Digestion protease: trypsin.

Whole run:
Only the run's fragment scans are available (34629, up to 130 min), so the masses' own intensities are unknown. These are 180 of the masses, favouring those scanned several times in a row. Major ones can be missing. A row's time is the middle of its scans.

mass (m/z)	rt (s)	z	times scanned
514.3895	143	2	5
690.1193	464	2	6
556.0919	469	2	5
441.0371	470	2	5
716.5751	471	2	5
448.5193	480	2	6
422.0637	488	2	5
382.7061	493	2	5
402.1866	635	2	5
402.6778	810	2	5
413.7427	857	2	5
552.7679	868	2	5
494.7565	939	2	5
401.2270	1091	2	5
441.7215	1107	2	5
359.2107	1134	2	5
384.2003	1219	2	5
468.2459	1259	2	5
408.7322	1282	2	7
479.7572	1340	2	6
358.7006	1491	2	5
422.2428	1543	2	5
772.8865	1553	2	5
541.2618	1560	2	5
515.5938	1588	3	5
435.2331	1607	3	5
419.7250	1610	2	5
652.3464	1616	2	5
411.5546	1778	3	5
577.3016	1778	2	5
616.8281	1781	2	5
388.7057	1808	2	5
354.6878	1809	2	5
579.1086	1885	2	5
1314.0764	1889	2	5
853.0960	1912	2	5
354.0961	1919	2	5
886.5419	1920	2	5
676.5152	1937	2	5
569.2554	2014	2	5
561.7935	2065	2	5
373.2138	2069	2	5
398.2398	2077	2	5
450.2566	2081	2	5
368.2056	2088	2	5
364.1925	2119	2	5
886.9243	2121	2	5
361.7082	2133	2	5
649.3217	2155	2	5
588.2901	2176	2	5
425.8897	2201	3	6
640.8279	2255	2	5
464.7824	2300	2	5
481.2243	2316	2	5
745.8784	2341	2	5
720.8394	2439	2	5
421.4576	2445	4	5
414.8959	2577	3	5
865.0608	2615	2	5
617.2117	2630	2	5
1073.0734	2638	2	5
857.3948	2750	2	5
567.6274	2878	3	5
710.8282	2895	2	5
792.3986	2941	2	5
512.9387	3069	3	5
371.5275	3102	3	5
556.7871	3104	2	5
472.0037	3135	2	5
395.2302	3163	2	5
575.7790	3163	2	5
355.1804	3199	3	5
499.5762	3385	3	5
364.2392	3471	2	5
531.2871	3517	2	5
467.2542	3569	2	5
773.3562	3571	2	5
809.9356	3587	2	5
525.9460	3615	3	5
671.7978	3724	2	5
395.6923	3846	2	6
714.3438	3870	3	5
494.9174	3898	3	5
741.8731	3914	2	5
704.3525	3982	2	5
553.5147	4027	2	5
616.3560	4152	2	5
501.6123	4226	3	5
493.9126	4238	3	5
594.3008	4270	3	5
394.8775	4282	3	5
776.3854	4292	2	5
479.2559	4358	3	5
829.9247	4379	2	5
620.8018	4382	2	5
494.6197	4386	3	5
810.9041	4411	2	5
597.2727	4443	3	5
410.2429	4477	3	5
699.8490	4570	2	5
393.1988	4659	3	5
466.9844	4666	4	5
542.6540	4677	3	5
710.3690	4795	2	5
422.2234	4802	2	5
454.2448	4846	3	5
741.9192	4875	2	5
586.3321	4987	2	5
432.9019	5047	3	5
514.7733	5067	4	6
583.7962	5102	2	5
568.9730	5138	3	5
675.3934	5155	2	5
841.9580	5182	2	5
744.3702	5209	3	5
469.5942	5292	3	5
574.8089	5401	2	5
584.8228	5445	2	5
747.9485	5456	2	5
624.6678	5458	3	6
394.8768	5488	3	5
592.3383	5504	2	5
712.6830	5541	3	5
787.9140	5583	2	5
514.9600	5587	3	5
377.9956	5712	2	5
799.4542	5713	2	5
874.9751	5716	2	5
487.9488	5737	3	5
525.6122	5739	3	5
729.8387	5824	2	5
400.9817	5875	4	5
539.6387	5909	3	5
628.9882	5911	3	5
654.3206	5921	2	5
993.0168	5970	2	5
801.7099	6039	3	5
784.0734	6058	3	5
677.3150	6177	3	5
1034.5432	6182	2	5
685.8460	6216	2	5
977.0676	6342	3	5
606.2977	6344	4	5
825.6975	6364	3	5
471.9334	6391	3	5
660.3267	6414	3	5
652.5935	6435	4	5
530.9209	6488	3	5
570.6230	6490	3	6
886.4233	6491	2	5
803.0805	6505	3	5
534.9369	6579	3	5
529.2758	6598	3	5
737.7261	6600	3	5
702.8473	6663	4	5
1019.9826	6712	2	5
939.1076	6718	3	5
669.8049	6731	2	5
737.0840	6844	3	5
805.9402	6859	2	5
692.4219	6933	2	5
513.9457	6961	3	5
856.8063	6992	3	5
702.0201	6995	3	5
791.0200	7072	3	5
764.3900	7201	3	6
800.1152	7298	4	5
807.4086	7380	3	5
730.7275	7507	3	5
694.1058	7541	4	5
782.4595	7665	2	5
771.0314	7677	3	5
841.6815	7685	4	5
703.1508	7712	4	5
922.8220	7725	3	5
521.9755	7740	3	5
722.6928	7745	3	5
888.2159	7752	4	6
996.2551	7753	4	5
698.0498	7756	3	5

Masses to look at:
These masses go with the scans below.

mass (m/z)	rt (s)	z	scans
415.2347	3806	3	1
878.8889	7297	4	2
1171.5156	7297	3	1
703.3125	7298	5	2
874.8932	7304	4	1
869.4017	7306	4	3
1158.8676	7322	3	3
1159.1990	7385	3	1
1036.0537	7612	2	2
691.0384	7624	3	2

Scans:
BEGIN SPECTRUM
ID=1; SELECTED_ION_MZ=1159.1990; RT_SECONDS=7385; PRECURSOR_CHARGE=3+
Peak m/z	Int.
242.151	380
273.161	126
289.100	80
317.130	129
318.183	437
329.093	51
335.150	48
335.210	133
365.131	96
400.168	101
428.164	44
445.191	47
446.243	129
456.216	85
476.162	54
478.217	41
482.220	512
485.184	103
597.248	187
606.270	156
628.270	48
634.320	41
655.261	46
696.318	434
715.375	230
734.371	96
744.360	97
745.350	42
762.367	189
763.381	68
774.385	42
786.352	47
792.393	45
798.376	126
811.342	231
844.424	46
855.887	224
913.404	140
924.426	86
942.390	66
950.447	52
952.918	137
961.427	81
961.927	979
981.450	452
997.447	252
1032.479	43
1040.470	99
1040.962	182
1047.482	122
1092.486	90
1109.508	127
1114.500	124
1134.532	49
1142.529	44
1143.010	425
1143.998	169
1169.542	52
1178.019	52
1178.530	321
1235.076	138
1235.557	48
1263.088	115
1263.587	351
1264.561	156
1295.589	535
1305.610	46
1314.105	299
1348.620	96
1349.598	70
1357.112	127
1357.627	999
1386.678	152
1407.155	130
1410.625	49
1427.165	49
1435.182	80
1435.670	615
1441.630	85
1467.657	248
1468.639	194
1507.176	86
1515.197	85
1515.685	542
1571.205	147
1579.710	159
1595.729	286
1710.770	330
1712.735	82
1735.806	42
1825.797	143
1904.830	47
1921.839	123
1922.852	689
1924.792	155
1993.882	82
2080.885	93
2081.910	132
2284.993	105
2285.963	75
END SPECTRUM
Labelled peaks: 1357.627 (y(25)++), 961.927 (y(16)++), 1922.852 (y(16)), 1435.670 (y(27)++), 1515.685 (y(28)++), 1295.589 (y(10)), 482.220 (y(3)), 981.450 (y(8)), 318.183 (b(3)), 696.318 (y(5)), 1143.010 (y(20)++), 242.151 (internal LQ), 1263.587 (y(23)++), 1710.770 (y(14)), 1178.530 (y(21)++), 1314.105 (y(24)++), 1595.729 (y(13)), 997.447 (y(17)++), 1467.657 (y(12)), 811.342 (y(6)), 855.887 (y(14)++), 762.367 (b(7)), 597.248 (y(4)), 1040.962 (y(18)++), 1579.710 (y(29)++), 606.270 (b(5)), 1571.205 (b(30)++), 1825.797 (y(15)), 913.404 (y(15)++), 1235.076 (y(22)++), 952.918 (y(16)-H2O++), 1407.155 (y(26)++), 317.130 (internal C[Carbamidomethyl]GV), 446.243 (b(4)), 1109.508 (y(9)), 798.376 (y(13)++), 1114.500 (y(19)++), 2284.993 (y(20)), 744.360 (b(7)-H2O), 734.371 (a(7)), 1348.620 (y(25)-H2O++), 2080.885 (y(18)), 1092.486 (y(9)-NH3), 1507.176 (y(28)-NH3++), 924.426 (y(7)), 456.216 (internal PN[Deamidated]DK), 1993.882 (y(17)), 289.100 (internal QC[Carbamidomethyl]), 950.447 (b(9)), 1410.625 (y(11)), 1427.165 (y(27)-NH3++), 335.150 (y(2)), 445.191 (internal QC[Carbamidomethyl]GV), 1904.830 (y(16)-H2O), 1305.610 (y(24)-NH3++), 745.350 (b(7)-NH3)
First choice: GFLQC[Carbamidomethyl]GVSTGLAGFSAPN[Deamidated]DKGDWQGLDVDFC[Carbamidomethyl]R
Estimated probability: 99%

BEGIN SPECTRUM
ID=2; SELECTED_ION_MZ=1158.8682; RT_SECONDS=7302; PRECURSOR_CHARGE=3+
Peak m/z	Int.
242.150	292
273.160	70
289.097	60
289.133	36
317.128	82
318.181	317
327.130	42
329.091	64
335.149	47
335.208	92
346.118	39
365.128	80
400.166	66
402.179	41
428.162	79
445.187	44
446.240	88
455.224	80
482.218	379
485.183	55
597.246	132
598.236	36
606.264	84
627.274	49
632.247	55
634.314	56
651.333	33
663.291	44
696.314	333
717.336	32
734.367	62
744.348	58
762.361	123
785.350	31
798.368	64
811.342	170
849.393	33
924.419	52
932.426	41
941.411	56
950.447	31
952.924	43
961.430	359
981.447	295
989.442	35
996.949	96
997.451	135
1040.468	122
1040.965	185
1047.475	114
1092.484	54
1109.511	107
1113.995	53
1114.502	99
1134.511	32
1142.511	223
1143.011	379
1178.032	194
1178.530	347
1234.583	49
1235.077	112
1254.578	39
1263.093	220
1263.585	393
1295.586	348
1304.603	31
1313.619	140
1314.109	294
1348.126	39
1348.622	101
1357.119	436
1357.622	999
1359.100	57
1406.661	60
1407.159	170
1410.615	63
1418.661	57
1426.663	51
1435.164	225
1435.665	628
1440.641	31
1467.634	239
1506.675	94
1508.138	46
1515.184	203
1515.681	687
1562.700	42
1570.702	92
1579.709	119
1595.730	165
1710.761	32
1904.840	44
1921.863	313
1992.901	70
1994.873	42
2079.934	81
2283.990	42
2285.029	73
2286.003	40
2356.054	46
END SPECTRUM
Relative to scan 1, this peptide measures about 0.99 Da lighter. Shared peaks include that scan's y(8), y(9), y(10), y(11), y(12), y(13), y(13)++ and y(14). Shifted by that mass, divided by the ion's charge: that scan's y(16) to 1921.863, y(16)++ to 961.430, y(17) to 1992.901, y(17)++ to 996.949, y(18) to 2079.934.
Labelled peaks: 1357.622 (y(25)++ 13C), 1515.681 (y(28)++ 13C), 1435.665 (y(27)++ 13C), 1357.119 (y(25)++), 1263.585 (y(23)++ 13C), 482.218 (y(3)), 1143.011 (y(20)++ 13C), 961.430 (y(16)++), 1295.586 (y(10)), 1178.530 (y(21)++ 13C), 696.314 (y(5)), 318.181 (b(3)), 1921.863 (y(16)), 981.447 (y(8)), 242.150 (internal LQ), 1467.634 (y(12)), 1435.164 (y(27)++), 1142.511 (y(20)++), 1263.093 (y(23)++), 1515.184 (y(28)++), 1178.032 (y(21)++), 1040.965 (y(18)++ 13C), 1407.159 (y(26)++ 13C), 811.342 (y(6)), 1595.730 (y(13)), 1313.619 (y(24)++), 997.451 (y(17)++ 13C), 597.246 (y(4)), 762.361 (b(7)), 1040.468 (y(18)++), 1235.077 (y(22)++ 13C), 1109.511 (y(9)), 1348.622 (y(25)-NH3++), 1114.502 (y(19)++ 13C), 996.949 (y(17)++), 1506.675 (y(28)-NH3++), 446.240 (b(4)), 606.264 (b(5)), 317.128 (internal C[Carbamidomethyl]GV), 2079.934 (y(18)), 455.224 (internal PNDK), 1992.901 (y(17)), 798.368 (y(13)++), 1410.615 (y(11)), 734.367 (a(7)), 289.097 (internal QC[Carbamidomethyl]), 1406.661 (y(26)++), 744.348 (b(7)-H2O), 1092.484 (y(9)-NH3), 1113.995 (y(19)++), 924.419 (y(7)), 1426.663 (y(27)-NH3++), 627.274 (internal PNDKGD), 1234.583 (y(22)++), 335.149 (y(2)), 663.291 (b(6)), 445.187 (internal QC[Carbamidomethyl]GV), 1904.840 (y(16)-NH3), 952.924 (y(16)-NH3++), 2283.990 (y(20)), 327.130 (internal PND), 932.426 (b(9)-H2O), 402.179 (internal LQC[Carbamidomethyl]), 1254.578 (y(23)-NH3++), 1348.126 (y(25)-H2O++), 346.118 (internal QC[Carbamidomethyl]G), 989.442 (b(10)-H2O), 849.393 (b(8)), 1710.761 (y(14)), 950.447 (b(9)), 1304.603 (y(24)-H2O++)
First choice: GFLQC[Carbamidomethyl]GVSTGLAGFSAPNDKGDWQGLDVDFC[Carbamidomethyl]R
Estimated probability: 99%

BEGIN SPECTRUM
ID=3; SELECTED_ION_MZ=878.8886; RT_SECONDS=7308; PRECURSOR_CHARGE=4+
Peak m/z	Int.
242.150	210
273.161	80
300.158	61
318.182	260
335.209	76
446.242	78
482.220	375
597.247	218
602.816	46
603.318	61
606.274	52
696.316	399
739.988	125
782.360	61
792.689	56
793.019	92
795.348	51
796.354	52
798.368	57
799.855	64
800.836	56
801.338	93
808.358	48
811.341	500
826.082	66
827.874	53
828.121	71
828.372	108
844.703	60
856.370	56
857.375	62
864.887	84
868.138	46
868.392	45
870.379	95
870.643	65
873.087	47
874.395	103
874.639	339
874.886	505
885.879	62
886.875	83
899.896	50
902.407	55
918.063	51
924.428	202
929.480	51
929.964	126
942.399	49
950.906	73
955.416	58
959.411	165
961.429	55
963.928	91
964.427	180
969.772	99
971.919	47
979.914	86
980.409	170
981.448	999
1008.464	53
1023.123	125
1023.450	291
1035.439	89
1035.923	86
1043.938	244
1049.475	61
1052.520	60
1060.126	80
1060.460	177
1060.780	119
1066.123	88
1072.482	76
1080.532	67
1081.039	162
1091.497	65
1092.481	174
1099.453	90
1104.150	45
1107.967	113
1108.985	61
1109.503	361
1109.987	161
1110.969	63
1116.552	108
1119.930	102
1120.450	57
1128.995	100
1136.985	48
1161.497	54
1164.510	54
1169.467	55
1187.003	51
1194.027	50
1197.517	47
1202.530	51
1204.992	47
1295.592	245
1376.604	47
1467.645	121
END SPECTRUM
Labelled peaks: 981.448 (y(8)), 874.886 (p-NH3++++ 13C), 811.341 (y(6)), 696.316 (y(5)), 482.220 (y(3)), 1109.503 (y(9)), 874.639 (p-NH3++++), 1023.450 (b(20)++), 318.182 (b(3)), 1295.592 (y(10)), 597.247 (y(4)), 242.150 (internal LQ), 924.428 (y(7)), 964.427 (y(8)-NH3), 1092.481 (y(9)-NH3), 980.409 (y(16)++), 1023.123 (y(28)+++), 1467.645 (y(12)), 828.372 (y(30)++++ 13C2), 874.395 (p-H2O++++), 969.772 (y(27)+++), 446.242 (b(4)), 828.121 (y(30)++++ 13C), 1091.497 (y(9)-H2O), 798.368 (y(13)++), 1161.497 (y(20)++), 827.874 (y(30)++++), 606.274 (b(5)), 1202.530 (b(23)++), 1194.027 (b(23)-NH3++)
First choice: GFLQC[Carbamidomethyl]GVSTGLAGFSAPNDKGDWQGLDVDFC[Carbamidomethyl]R and a calcium ion in place of two protons (+37.947 Da), position not fixed by the fragments
Estimated probability: 40%

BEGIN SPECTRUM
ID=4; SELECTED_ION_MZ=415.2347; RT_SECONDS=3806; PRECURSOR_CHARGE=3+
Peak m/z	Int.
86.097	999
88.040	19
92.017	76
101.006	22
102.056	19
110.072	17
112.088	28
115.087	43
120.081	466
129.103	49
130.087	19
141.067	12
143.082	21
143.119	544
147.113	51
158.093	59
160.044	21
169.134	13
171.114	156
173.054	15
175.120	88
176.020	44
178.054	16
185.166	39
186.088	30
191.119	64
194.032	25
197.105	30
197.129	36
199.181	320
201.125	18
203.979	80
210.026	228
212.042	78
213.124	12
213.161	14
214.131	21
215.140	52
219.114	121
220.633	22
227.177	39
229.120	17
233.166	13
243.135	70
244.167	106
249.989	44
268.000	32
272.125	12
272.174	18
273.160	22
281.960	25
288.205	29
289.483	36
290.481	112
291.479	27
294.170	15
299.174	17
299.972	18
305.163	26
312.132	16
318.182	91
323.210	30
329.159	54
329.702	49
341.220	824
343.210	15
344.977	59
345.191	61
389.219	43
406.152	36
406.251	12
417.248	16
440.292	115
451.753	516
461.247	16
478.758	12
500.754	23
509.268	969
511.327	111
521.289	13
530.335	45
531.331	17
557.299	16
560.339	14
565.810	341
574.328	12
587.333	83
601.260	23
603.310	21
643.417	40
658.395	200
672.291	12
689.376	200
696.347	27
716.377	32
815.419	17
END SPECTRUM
Labelled peaks: 86.097 (Imm-L/I), 509.268 (y(9)++), 451.753 (y(8)++), 120.081 (Imm-F), 565.810 (y(10)++), 199.181 (a(2)), 689.376 (y(6)), 318.182 (b(6)-NH3++), 175.120 (y(1)), 345.191 (y(6)++), 158.093 (y(1)-NH3), 329.159 (internal DGR), 389.219 (b(8)-NH3++), 115.087 (internal AA-CO), 227.177 (b(2)), 112.088 (Imm-R-NH3), 305.163 (y(2)-NH3), 500.754 (y(9)-NH3++), 214.131 (internal GR), 143.082 (internal AA), 88.040 (Imm-D), 201.125 (internal ID-CO), 229.120 (internal ID), 557.299 (y(10)-NH3++), 521.289 (y(4))
First choice: LIDGRPAAQFR
Estimated probability: 99%

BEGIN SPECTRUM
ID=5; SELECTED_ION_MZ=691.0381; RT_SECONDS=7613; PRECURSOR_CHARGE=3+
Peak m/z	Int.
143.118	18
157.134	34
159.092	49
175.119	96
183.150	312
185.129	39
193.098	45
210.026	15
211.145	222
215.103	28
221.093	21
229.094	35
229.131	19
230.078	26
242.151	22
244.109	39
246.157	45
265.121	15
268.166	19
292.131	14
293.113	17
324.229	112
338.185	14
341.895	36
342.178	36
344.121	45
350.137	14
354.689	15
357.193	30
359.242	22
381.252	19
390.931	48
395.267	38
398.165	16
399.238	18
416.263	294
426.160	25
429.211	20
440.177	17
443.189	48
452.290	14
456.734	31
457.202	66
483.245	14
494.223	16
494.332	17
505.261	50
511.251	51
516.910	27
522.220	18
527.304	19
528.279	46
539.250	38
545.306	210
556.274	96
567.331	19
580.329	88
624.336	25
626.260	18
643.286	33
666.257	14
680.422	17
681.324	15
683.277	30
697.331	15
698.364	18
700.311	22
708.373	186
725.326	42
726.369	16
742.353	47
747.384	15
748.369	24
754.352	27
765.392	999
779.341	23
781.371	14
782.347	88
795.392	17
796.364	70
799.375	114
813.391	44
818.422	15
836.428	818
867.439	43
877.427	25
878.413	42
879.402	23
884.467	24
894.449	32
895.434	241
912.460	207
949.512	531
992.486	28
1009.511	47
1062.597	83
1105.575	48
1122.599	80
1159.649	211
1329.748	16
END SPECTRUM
Labelled peaks: 765.392 (y(7)), 836.428 (y(8)), 949.512 (y(9)), 183.150 (internal LP-CO), 416.263 (y(4)), 895.434 (b(8)-NH3), 211.145 (internal LP), 1159.649 (y(11)), 545.306 (y(5)), 912.460 (b(8)), 708.373 (y(6)), 799.375 (b(7)), 324.229 (internal LPI), 556.274 (b(5)), 175.119 (y(1)), 580.329 (y(11)++), 782.347 (b(7)-NH3), 1062.597 (y(10)), 1122.599 (b(10)), 457.202 (internal DNNL), 159.092 (Imm-W), 443.189 (b(4)), 1105.575 (b(10)-NH3), 1009.511 (b(9)), 742.353 (b(6)), 528.279 (y(5)-NH3), 193.098 (internal GY-CO), 246.157 (y(2)), 344.121 (internal DNN), 725.326 (b(6)-NH3), 244.109 (internal WG), 185.129 (internal LA), 395.267 (internal PILA), 539.250 (b(5)-NH3), 342.178 (internal NNL), 229.094 (internal NN), 157.134 (internal LA-CO), 894.449 (b(8)-H2O), 357.193 (internal LWG), 992.486 (b(9)-NH3), 215.103 (b(2)), 230.078 (internal DN), 426.160 (b(4)-NH3), 884.467 (a(8)), 748.369 (y(7)-NH3), 359.242 (y(3)), 242.151 (internal LAG), 221.093 (internal GY), 381.252 (internal GLPI), 268.166 (internal GLP), 229.131 (y(2)-NH3), 399.238 (y(4)-NH3), 293.113 (internal YE), 1329.748 (y(13)), 818.422 (y(8)-H2O), 354.689 (y(6)++), 747.384 (y(7)-H2O), 265.121 (internal YE-CO), 452.290 (internal PILAG), 350.137 (internal GYE), 292.131 (internal AGY), 781.371 (b(7)-H2O)
First choice: VDNNLWGLPILAGYEGLAR
Estimated probability: 99%

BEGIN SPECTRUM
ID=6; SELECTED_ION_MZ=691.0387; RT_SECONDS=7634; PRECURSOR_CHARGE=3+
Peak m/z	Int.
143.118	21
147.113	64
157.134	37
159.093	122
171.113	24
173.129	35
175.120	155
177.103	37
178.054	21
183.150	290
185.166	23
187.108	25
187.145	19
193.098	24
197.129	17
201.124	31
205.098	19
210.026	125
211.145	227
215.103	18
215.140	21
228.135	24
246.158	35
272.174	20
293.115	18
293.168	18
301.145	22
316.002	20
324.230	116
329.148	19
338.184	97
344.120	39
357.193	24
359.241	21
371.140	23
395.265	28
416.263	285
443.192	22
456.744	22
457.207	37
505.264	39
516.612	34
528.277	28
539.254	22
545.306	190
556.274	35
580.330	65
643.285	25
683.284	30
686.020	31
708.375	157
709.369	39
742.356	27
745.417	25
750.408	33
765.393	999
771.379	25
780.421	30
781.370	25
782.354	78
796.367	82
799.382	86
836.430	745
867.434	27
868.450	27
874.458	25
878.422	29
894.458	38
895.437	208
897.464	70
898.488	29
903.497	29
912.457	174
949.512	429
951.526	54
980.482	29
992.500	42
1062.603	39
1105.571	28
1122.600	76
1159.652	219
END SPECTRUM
The same precursor as scan 5 and at about the same time. Shared peaks include that scan's y(5), y(6), y(7), y(8), y(9), y(10), y(11) and y(11)++.
Labelled peaks: 765.393 (y(7)), 836.430 (y(8)), 949.512 (y(9)), 183.150 (internal LP-CO), 416.263 (y(4)), 211.145 (internal LP), 1159.652 (y(11)), 895.437 (b(8)-NH3), 545.306 (y(5)), 912.457 (b(8)), 708.375 (y(6)), 175.120 (y(1)), 159.093 (Imm-W), 324.230 (internal LPI), 799.382 (b(7)), 782.354 (b(7)-NH3), 1122.600 (b(10)), 580.330 (y(11)++), 992.500 (b(9)-NH3), 1062.603 (y(10)), 344.120 (internal DNN), 894.458 (b(8)-H2O), 457.207 (internal DNNL), 556.274 (b(5)), 246.158 (y(2)), 395.265 (internal PILA), 1105.571 (b(10)-NH3), 528.277 (y(5)-NH3), 742.356 (b(6)), 187.108 (a(2)), 771.379 (a(7)), 781.370 (b(7)-H2O), 228.135 (internal NL), 357.193 (internal LWG), 171.113 (internal GL), 443.192 (b(4)), 539.254 (b(5)-NH3), 359.241 (y(3)), 143.118 (internal GL-CO), 329.148 (b(3)), 293.115 (internal YE), 215.103 (b(2))
First choice: VDNNLWGLPILAGYEGLAR
Estimated probability: 99%

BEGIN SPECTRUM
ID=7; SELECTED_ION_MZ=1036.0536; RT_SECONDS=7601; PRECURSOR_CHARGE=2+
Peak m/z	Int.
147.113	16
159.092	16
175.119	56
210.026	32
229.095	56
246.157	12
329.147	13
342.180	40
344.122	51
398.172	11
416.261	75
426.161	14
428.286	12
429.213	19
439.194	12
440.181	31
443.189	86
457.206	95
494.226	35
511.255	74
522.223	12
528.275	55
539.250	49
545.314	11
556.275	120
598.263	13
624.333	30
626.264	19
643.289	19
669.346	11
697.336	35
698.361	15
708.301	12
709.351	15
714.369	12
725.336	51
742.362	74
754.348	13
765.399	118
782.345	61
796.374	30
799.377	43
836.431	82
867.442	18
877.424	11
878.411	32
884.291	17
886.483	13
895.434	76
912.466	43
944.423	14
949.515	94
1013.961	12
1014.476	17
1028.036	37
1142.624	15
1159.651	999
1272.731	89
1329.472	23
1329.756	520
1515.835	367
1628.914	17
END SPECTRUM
The same neutral mass as scan 5, at another charge and at about the same time. The peaks in common include that scan's y(2), y(4), y(5), y(7), y(8), y(9), y(11) and y(13).
Labelled peaks: 1159.651 (y(11)), 1329.756 (y(13)), 1515.835 (y(14)), 556.275 (b(5)), 765.399 (y(7)), 457.206 (internal DNNL), 949.515 (y(9)), 1272.731 (y(12)), 443.189 (b(4)), 836.431 (y(8)), 895.434 (b(8)-NH3), 416.261 (y(4)), 742.362 (b(6)), 782.345 (b(7)-NH3), 175.119 (y(1)), 229.095 (internal NN), 528.275 (y(5)-NH3), 344.122 (internal DNN), 725.336 (b(6)-NH3), 539.250 (b(5)-NH3), 912.466 (b(8)), 799.377 (b(7)), 342.180 (internal NNL), 1628.914 (y(15)), 159.092 (Imm-W), 1142.624 (y(11)-NH3), 426.161 (b(4)-NH3), 329.147 (b(3)), 246.157 (y(2)), 545.314 (y(5))
First choice: VDNNLWGLPILAGYEGLAR
Estimated probability: 99%

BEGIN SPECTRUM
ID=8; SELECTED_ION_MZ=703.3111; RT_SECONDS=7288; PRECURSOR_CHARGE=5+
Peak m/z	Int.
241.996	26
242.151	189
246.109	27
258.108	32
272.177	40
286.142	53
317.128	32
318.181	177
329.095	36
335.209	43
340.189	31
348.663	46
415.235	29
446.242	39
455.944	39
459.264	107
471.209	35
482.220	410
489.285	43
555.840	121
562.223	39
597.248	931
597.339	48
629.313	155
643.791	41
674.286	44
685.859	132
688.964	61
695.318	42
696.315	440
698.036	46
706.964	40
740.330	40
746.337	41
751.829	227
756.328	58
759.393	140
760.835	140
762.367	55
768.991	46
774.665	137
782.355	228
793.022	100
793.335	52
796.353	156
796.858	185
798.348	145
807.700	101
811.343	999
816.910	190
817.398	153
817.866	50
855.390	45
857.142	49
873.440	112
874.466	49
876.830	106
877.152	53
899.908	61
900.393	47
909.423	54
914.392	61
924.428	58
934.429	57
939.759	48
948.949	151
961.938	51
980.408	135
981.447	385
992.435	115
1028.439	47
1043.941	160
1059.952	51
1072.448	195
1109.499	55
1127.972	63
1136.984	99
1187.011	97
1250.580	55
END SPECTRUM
Labelled peaks: 811.343 (y(6)), 597.248 (y(4)), 696.315 (y(5)), 482.220 (y(3)), 981.447 (y(8)), 242.151 (internal LQ), 318.181 (b(3)), 798.348 (y(21)+++), 774.665 (y(20)+++), 980.408 (y(16)++), 924.428 (y(7)), 762.367 (b(7)), 1109.499 (y(9)), 286.142 (internal GLD), 793.335 (y(6)-H2O), 348.663 (y(5)++), 446.242 (b(4)), 317.128 (internal C[Carbamidomethyl]GV), 246.109 (internal STG)
First choice: GFLQC[Carbamidomethyl]GVSTGLAGFSAPNDKGDWQGLDVDFC[Carbamidomethyl]R, carrying a calcium ion in place of two protons (+37.947 Da) at an undetermined site
Estimated probability: 40%

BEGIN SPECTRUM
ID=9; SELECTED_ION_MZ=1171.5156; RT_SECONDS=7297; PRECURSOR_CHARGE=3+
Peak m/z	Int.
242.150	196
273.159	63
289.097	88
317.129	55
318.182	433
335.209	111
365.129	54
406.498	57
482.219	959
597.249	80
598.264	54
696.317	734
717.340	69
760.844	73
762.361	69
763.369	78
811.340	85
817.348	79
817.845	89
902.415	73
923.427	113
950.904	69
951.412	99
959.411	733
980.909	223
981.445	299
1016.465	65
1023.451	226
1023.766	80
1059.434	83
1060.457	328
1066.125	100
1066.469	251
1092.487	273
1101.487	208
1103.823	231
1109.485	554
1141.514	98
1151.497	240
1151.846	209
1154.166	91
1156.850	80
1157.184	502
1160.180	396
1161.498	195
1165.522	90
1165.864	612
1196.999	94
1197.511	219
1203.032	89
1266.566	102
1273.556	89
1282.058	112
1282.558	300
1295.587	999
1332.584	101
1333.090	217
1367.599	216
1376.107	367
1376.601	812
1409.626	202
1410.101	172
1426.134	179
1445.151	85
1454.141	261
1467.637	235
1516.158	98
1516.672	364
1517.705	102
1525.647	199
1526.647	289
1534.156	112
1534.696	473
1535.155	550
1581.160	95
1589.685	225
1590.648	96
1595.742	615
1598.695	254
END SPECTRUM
Against scan 2, the neutral mass is about 37.94 Da heavier. Recurring here: scan 2's y(3), y(4), y(5), y(6), y(8), y(10), y(12) and y(13). Shifted by that mass, divided by the ion's charge: that scan's y(18)++ to 1059.434, y(20)++ to 1161.498, y(21)++ to 1196.999, y(23)++ to 1282.058, y(24)++ to 1332.584.
Labelled peaks: 1295.587 (y(10)), 482.219 (y(3)), 1376.601 (y(25)++ 13C), 696.317 (y(5)), 1595.742 (y(13)), 1109.485 (y(9)), 318.182 (b(3)), 1376.107 (y(25)++), 1282.558 (y(23)++ 13C), 981.445 (y(8)), 1092.487 (y(9)-NH3), 1454.141 (y(27)++), 1467.637 (y(12)), 1023.451 (b(20)++), 1589.685 (b(30)++), 1333.090 (y(24)++ 13C), 1367.599 (y(25)-NH3++), 1525.647 (y(28)-NH3++), 242.150 (internal LQ), 1161.498 (y(20)++), 1282.058 (y(23)++), 1534.156 (y(28)++), 1266.566 (b(24)++), 1332.584 (y(24)++), 1516.158 (b(29)++), 1581.160 (b(30)-NH3++), 1196.999 (y(21)++), 1165.522 (p-H2O+++), 1273.556 (y(23)-NH3++), 289.097 (internal QC[Carbamidomethyl]), 1445.151 (y(27)-H2O++), 811.340 (y(6)), 1059.434 (y(18)++), 597.249 (y(4)), 762.361 (b(7)), 317.129 (internal C[Carbamidomethyl]GV)
First choice: GFLQC[Carbamidomethyl]GVSTGLAGFSAPNDKGDWQGLDVDFC[Carbamidomethyl]R and a calcium ion in place of two protons (+37.947 Da), position not fixed by the fragments
Estimated probability: 90%

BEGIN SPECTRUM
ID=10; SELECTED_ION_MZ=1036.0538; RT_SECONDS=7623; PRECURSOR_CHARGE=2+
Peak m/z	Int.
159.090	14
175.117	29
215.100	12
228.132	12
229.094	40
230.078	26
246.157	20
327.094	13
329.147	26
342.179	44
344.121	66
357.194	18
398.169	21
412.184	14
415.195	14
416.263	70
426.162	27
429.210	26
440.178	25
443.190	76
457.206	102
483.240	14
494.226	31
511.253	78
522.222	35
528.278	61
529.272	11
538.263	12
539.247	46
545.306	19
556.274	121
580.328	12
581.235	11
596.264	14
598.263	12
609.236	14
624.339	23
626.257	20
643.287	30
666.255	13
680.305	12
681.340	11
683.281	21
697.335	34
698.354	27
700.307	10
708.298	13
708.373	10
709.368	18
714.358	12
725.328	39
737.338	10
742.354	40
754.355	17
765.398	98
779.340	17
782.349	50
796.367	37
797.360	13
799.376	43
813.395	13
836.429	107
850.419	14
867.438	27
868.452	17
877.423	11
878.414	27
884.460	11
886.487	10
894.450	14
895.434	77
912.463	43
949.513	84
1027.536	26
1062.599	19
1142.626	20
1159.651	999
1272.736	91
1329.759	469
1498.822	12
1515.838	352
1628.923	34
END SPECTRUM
Same precursor as scan 7 and at about the same time. Shared peaks include scan 7's y(7), y(8), y(9), y(11), y(12), y(13), y(14) and y(15).
Labelled peaks: 1159.651 (y(11)), 1329.759 (y(13)), 1515.838 (y(14)), 556.274 (b(5)), 836.429 (y(8)), 457.206 (internal DNNL), 765.398 (y(7)), 1272.736 (y(12)), 949.513 (y(9)), 895.434 (b(8)-NH3), 443.190 (b(4)), 416.263 (y(4)), 344.121 (internal DNN), 528.278 (y(5)-NH3), 782.349 (b(7)-NH3), 539.247 (b(5)-NH3), 342.179 (internal NNL), 799.376 (b(7)), 912.463 (b(8)), 229.094 (internal NN), 742.354 (b(6)), 725.328 (b(6)-NH3), 1628.923 (y(15)), 175.117 (y(1)), 426.162 (b(4)-NH3), 329.147 (b(3)), 230.078 (internal DN), 1027.536 (p-NH3++), 1142.626 (y(11)-NH3), 246.157 (y(2)), 1062.599 (y(10)), 545.306 (y(5)), 357.194 (internal LWG), 894.450 (b(8)-H2O), 159.090 (Imm-W), 415.195 (a(4)), 215.100 (b(2)), 714.358 (a(6)), 1498.822 (y(14)-NH3), 538.263 (b(5)-H2O), 580.328 (y(11)++), 884.460 (a(8)), 708.373 (y(6))
First choice: VDNNLWGLPILAGYEGLAR
Estimated probability: 99%

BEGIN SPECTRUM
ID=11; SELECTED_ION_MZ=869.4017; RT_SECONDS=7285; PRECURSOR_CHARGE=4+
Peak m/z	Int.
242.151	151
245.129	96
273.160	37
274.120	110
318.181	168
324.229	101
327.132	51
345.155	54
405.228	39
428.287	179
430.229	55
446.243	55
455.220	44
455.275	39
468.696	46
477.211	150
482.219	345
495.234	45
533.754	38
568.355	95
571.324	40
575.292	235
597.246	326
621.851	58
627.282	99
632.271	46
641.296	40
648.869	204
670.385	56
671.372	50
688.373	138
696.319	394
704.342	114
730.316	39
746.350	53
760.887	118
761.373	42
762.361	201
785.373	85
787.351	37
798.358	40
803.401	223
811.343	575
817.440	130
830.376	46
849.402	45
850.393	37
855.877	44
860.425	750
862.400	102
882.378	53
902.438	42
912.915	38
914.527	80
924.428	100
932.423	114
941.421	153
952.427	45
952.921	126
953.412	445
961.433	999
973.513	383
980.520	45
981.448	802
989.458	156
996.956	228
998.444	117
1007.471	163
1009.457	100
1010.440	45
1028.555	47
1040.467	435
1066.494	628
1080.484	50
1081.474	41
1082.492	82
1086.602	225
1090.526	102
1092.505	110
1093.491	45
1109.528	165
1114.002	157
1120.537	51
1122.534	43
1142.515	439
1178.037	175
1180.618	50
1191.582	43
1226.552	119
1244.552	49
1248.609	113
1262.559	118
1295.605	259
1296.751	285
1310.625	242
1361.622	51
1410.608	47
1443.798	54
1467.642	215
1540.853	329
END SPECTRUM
Same neutral mass as scan 2, in a different charge state and at about the same time. Shared peaks include scan 2's y(12), y(13)++, y(16)++, y(17)++, y(18)++, y(19)++, y(20)++ and y(21)++.
Labelled peaks: 961.433 (y(16)++), 981.448 (y(8)), 811.343 (y(6)), 1142.515 (y(20)++), 1040.467 (y(18)++), 696.319 (y(5)), 482.219 (y(3)), 597.246 (y(4)), 1295.605 (y(10)), 996.956 (y(17)++), 1467.642 (y(12)), 762.361 (b(7)), 1178.037 (y(21)++), 318.181 (b(3)), 1007.471 (b(10)), 1114.002 (y(19)++), 989.458 (b(10)-H2O), 242.151 (internal LQ), 952.921 (y(16)-NH3++), 932.423 (b(9)-H2O), 1248.609 (b(13)), 1090.526 (b(22)++), 924.428 (y(7)), 446.243 (b(4)), 327.132 (internal PND), 1120.537 (b(11)), 1410.608 (y(11)), 849.402 (b(8)), 1010.440 (y(28)+++), 952.427 (y(16)-H2O++), 855.877 (y(14)++), 1191.582 (b(12)), 641.296 (y(16)+++), 798.358 (y(13)++), 912.915 (y(15)++)
First choice: GFLQC[Carbamidomethyl]GVSTGLAGFSAPNDKGDWQGLDVDFC[Carbamidomethyl]R
Estimated probability: 99%

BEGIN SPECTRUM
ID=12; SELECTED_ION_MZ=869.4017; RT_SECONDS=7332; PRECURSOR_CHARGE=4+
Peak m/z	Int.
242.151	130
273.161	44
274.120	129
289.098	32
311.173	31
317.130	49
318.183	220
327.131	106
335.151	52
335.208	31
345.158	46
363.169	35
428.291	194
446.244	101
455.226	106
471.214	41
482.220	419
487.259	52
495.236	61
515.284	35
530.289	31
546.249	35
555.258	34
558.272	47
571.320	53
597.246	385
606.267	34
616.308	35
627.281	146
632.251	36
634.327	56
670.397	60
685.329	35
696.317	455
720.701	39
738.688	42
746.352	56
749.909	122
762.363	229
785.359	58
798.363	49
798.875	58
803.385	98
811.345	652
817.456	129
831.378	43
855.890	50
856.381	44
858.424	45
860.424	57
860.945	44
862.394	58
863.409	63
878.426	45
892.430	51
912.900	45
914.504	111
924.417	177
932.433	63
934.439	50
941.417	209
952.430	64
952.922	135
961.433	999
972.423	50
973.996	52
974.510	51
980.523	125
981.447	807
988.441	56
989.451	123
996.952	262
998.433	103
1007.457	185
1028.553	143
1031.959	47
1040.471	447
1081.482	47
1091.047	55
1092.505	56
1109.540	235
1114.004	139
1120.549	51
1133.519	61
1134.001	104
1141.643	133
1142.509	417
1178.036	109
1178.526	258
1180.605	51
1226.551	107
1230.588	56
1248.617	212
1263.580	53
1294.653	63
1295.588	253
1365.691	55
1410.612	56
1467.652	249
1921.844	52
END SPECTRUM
Same precursor as scan 11. The peaks in common include that scan's y(14)++, y(15)++, y(16)++, y(17)++, y(18)++, y(19)++, y(20)++ and y(21)++.
Labelled peaks: 961.433 (y(16)++), 981.447 (y(8)), 811.345 (y(6)), 696.317 (y(5)), 1040.471 (y(18)++), 482.220 (y(3)), 1142.509 (y(20)++), 597.246 (y(4)), 996.952 (y(17)++), 1295.588 (y(10)), 1467.652 (y(12)), 762.363 (b(7)), 318.183 (b(3)), 1248.617 (b(13)), 1007.457 (b(10)), 924.417 (y(7)), 1114.004 (y(19)++), 952.922 (y(16)-NH3++), 242.151 (internal LQ), 989.451 (b(10)-H2O), 1178.036 (y(21)++), 327.131 (internal PND), 455.226 (internal PNDK), 1134.001 (y(20)-NH3++), 446.244 (b(4)), 952.430 (y(16)-H2O++), 932.433 (b(9)-H2O), 1133.519 (y(20)-H2O++), 1410.612 (y(11)), 1230.588 (b(13)-H2O), 988.441 (y(17)-NH3++), 1921.844 (y(16)), 335.151 (y(2)), 1120.549 (b(11)), 855.890 (y(14)++), 317.130 (internal C[Carbamidomethyl]GV), 798.363 (y(13)++), 1031.959 (y(18)-NH3++), 912.900 (y(15)++), 831.378 (b(8)-H2O), 546.249 (y(9)-H2O++), 363.169 (internal AGFS), 555.258 (y(9)++), 606.267 (b(5)), 289.098 (internal QC[Carbamidomethyl])
First choice: GFLQC[Carbamidomethyl]GVSTGLAGFSAPNDKGDWQGLDVDFC[Carbamidomethyl]R
Estimated probability: 99%

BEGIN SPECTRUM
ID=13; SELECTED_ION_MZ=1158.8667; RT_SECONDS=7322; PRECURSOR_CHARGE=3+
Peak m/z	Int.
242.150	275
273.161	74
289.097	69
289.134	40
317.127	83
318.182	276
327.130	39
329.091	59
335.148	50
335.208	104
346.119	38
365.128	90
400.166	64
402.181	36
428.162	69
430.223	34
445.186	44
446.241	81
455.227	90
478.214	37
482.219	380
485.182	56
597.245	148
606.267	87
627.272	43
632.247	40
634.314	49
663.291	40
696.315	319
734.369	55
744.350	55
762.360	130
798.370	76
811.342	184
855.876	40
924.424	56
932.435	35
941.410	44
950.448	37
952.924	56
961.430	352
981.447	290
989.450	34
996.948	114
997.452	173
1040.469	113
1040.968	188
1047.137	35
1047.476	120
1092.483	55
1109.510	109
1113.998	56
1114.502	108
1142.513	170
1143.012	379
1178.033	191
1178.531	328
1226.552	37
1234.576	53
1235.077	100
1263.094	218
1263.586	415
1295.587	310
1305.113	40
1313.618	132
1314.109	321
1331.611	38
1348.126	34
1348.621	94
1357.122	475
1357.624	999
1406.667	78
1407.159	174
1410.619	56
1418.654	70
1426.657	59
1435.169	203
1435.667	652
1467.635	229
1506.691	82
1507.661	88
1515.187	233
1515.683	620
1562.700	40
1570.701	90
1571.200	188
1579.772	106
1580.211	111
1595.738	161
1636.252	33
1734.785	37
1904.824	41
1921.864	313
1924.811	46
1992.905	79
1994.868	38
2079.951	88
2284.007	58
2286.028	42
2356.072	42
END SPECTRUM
Same neutral mass as scan 11, in a different charge state. Shared peaks include that scan's y(13)++, y(14)++, y(16)++, y(17)++, y(18)++, y(19)++, y(20)++ and y(21)++.
Labelled peaks: 1357.624 (y(25)++ 13C), 1435.667 (y(27)++ 13C), 1515.683 (y(28)++ 13C), 1357.122 (y(25)++), 1263.586 (y(23)++ 13C), 482.219 (y(3)), 1143.012 (y(20)++ 13C), 961.430 (y(16)++), 1178.531 (y(21)++ 13C), 1314.109 (y(24)++ 13C), 696.315 (y(5)), 1921.864 (y(16)), 1295.587 (y(10)), 981.447 (y(8)), 318.182 (b(3)), 242.150 (internal LQ), 1515.187 (y(28)++), 1467.635 (y(12)), 1263.094 (y(23)++), 1435.169 (y(27)++), 1178.033 (y(21)++), 1040.968 (y(18)++ 13C), 811.342 (y(6)), 1407.159 (y(26)++ 13C), 997.452 (y(17)++ 13C), 1142.513 (y(20)++), 1595.738 (y(13)), 597.245 (y(4)), 1313.618 (y(24)++), 762.360 (b(7)), 996.948 (y(17)++), 1040.469 (y(18)++), 1109.510 (y(9)), 1114.502 (y(19)++ 13C), 1235.077 (y(22)++ 13C), 1348.621 (y(25)-NH3++), 455.227 (internal PNDK), 2079.951 (y(18)), 606.267 (b(5)), 317.127 (internal C[Carbamidomethyl]GV), 1506.691 (y(28)-NH3++), 446.241 (b(4)), 1992.905 (y(17)), 1406.667 (y(26)++), 798.370 (y(13)++), 289.097 (internal QC[Carbamidomethyl]), 1426.657 (y(27)-NH3++), 2284.007 (y(20)), 924.424 (y(7)), 1113.998 (y(19)++), 952.924 (y(16)-NH3++), 1410.619 (y(11)), 744.350 (b(7)-H2O), 734.369 (a(7)), 1092.483 (y(9)-NH3), 1234.576 (y(22)++), 335.148 (y(2)), 445.186 (internal QC[Carbamidomethyl]GV), 627.272 (internal PNDKGD), 1904.824 (y(16)-NH3), 855.876 (y(14)++), 663.291 (b(6)), 1305.113 (y(24)-NH3++), 327.130 (internal PND), 346.119 (internal QC[Carbamidomethyl]G), 950.448 (b(9)), 402.181 (internal LQC[Carbamidomethyl]), 932.435 (b(9)-H2O), 1348.126 (y(25)-H2O++), 989.450 (b(10)-H2O)
First choice: GFLQC[Carbamidomethyl]GVSTGLAGFSAPNDKGDWQGLDVDFC[Carbamidomethyl]R
Estimated probability: 99%

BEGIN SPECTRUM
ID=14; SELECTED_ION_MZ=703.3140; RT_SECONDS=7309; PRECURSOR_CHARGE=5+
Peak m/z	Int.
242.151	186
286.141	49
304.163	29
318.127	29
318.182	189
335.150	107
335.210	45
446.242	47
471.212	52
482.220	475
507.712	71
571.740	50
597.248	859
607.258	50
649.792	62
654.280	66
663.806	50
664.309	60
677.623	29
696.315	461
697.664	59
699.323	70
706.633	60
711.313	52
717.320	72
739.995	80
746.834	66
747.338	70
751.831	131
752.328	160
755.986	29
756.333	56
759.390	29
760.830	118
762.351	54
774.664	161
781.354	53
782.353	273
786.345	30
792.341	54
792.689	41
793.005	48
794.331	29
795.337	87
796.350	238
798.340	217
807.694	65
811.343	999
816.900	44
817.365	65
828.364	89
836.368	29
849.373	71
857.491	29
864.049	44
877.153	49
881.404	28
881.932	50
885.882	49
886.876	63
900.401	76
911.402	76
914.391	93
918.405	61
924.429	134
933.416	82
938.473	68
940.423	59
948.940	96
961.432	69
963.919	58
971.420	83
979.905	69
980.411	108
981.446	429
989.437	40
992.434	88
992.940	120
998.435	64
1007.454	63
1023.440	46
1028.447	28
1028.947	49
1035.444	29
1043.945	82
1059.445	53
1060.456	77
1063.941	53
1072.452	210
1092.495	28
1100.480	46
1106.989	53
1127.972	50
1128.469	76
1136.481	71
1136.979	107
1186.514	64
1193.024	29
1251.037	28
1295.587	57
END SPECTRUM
Compared with scan 2, this peptide measures about 37.95 Da heavier. Shared peaks include scan 2's y(2), y(3), y(4), y(5), y(6), y(7), y(8) and y(10). Shifted by that mass, divided by the ion's charge: that scan's y(16)++ to 980.411, y(18)++ to 1059.445.
Labelled peaks: 811.343 (y(6)), 597.248 (y(4)), 482.220 (y(3)), 696.315 (y(5)), 981.446 (y(8)), 798.340 (y(21)+++), 318.182 (b(3)), 242.151 (internal LQ), 774.664 (y(20)+++), 924.429 (y(7)), 980.411 (y(16)++), 335.150 (y(2)), 933.416 (b(9)-NH3), 1007.454 (b(10)), 706.633 (y(18)+++), 1295.587 (y(10)), 1059.445 (y(18)++), 286.141 (internal GLD), 446.242 (b(4)), 1100.480 (b(22)-H2O++), 318.127 (y(2)-NH3), 677.623 (y(17)+++)
First choice: GFLQC[Carbamidomethyl]GVSTGLAGFSAPNDKGDWQGLDVDFC[Carbamidomethyl]R + a potassium ion in place of a proton (+37.956 Da) (site open)
Estimated probability: 90%

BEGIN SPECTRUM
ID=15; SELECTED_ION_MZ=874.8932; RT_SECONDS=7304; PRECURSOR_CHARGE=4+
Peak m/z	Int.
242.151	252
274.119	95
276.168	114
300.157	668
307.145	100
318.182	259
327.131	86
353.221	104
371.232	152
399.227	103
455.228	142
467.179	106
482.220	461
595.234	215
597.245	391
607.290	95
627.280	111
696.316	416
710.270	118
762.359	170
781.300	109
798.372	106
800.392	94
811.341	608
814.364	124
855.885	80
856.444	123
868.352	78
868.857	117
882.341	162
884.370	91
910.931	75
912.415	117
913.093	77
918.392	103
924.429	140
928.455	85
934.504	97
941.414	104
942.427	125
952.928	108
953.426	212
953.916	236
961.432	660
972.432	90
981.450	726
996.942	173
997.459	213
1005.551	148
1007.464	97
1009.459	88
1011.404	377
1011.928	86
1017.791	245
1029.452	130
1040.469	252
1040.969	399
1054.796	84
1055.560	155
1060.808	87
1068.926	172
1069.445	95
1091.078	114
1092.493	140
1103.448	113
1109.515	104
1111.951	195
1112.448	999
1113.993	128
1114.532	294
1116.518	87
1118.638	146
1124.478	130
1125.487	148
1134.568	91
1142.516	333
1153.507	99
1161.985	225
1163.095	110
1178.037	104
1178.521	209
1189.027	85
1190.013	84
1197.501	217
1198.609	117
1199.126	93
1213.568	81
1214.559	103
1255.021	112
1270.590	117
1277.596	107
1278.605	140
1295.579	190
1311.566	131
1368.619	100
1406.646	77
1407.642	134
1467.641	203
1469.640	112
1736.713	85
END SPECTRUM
Labelled peaks: nothing assigned
First choice: none found

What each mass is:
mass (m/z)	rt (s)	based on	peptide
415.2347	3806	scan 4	LIDGRPAAQFR
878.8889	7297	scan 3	GFLQC[Carbamidomethyl]GVSTGLAGFSAPNDKGDWQGLDVDFC[Carbamidomethyl]R and a calcium ion in place of two protons (+37.947 Da), position not fixed by the fragments (only a guess)
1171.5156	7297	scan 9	GFLQC[Carbamidomethyl]GVSTGLAGFSAPNDKGDWQGLDVDFC[Carbamidomethyl]R with a calcium ion in place of two protons (+37.947 Da); the site is not settled
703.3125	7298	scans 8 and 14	GFLQC[Carbamidomethyl]GVSTGLAGFSAPNDKGDWQGLDVDFC[Carbamidomethyl]R + a potassium ion in place of a proton (+37.956 Da) (site open)
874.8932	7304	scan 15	unknown
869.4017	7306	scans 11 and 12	GFLQC[Carbamidomethyl]GVSTGLAGFSAPNDKGDWQGLDVDFC[Carbamidomethyl]R
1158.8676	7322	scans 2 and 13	GFLQC[Carbamidomethyl]GVSTGLAGFSAPNDKGDWQGLDVDFC[Carbamidomethyl]R
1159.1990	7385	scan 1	GFLQC[Carbamidomethyl]GVSTGLAGFSAPN[Deamidated]DKGDWQGLDVDFC[Carbamidomethyl]R
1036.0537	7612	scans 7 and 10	VDNNLWGLPILAGYEGLAR
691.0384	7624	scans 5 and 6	VDNNLWGLPILAGYEGLAR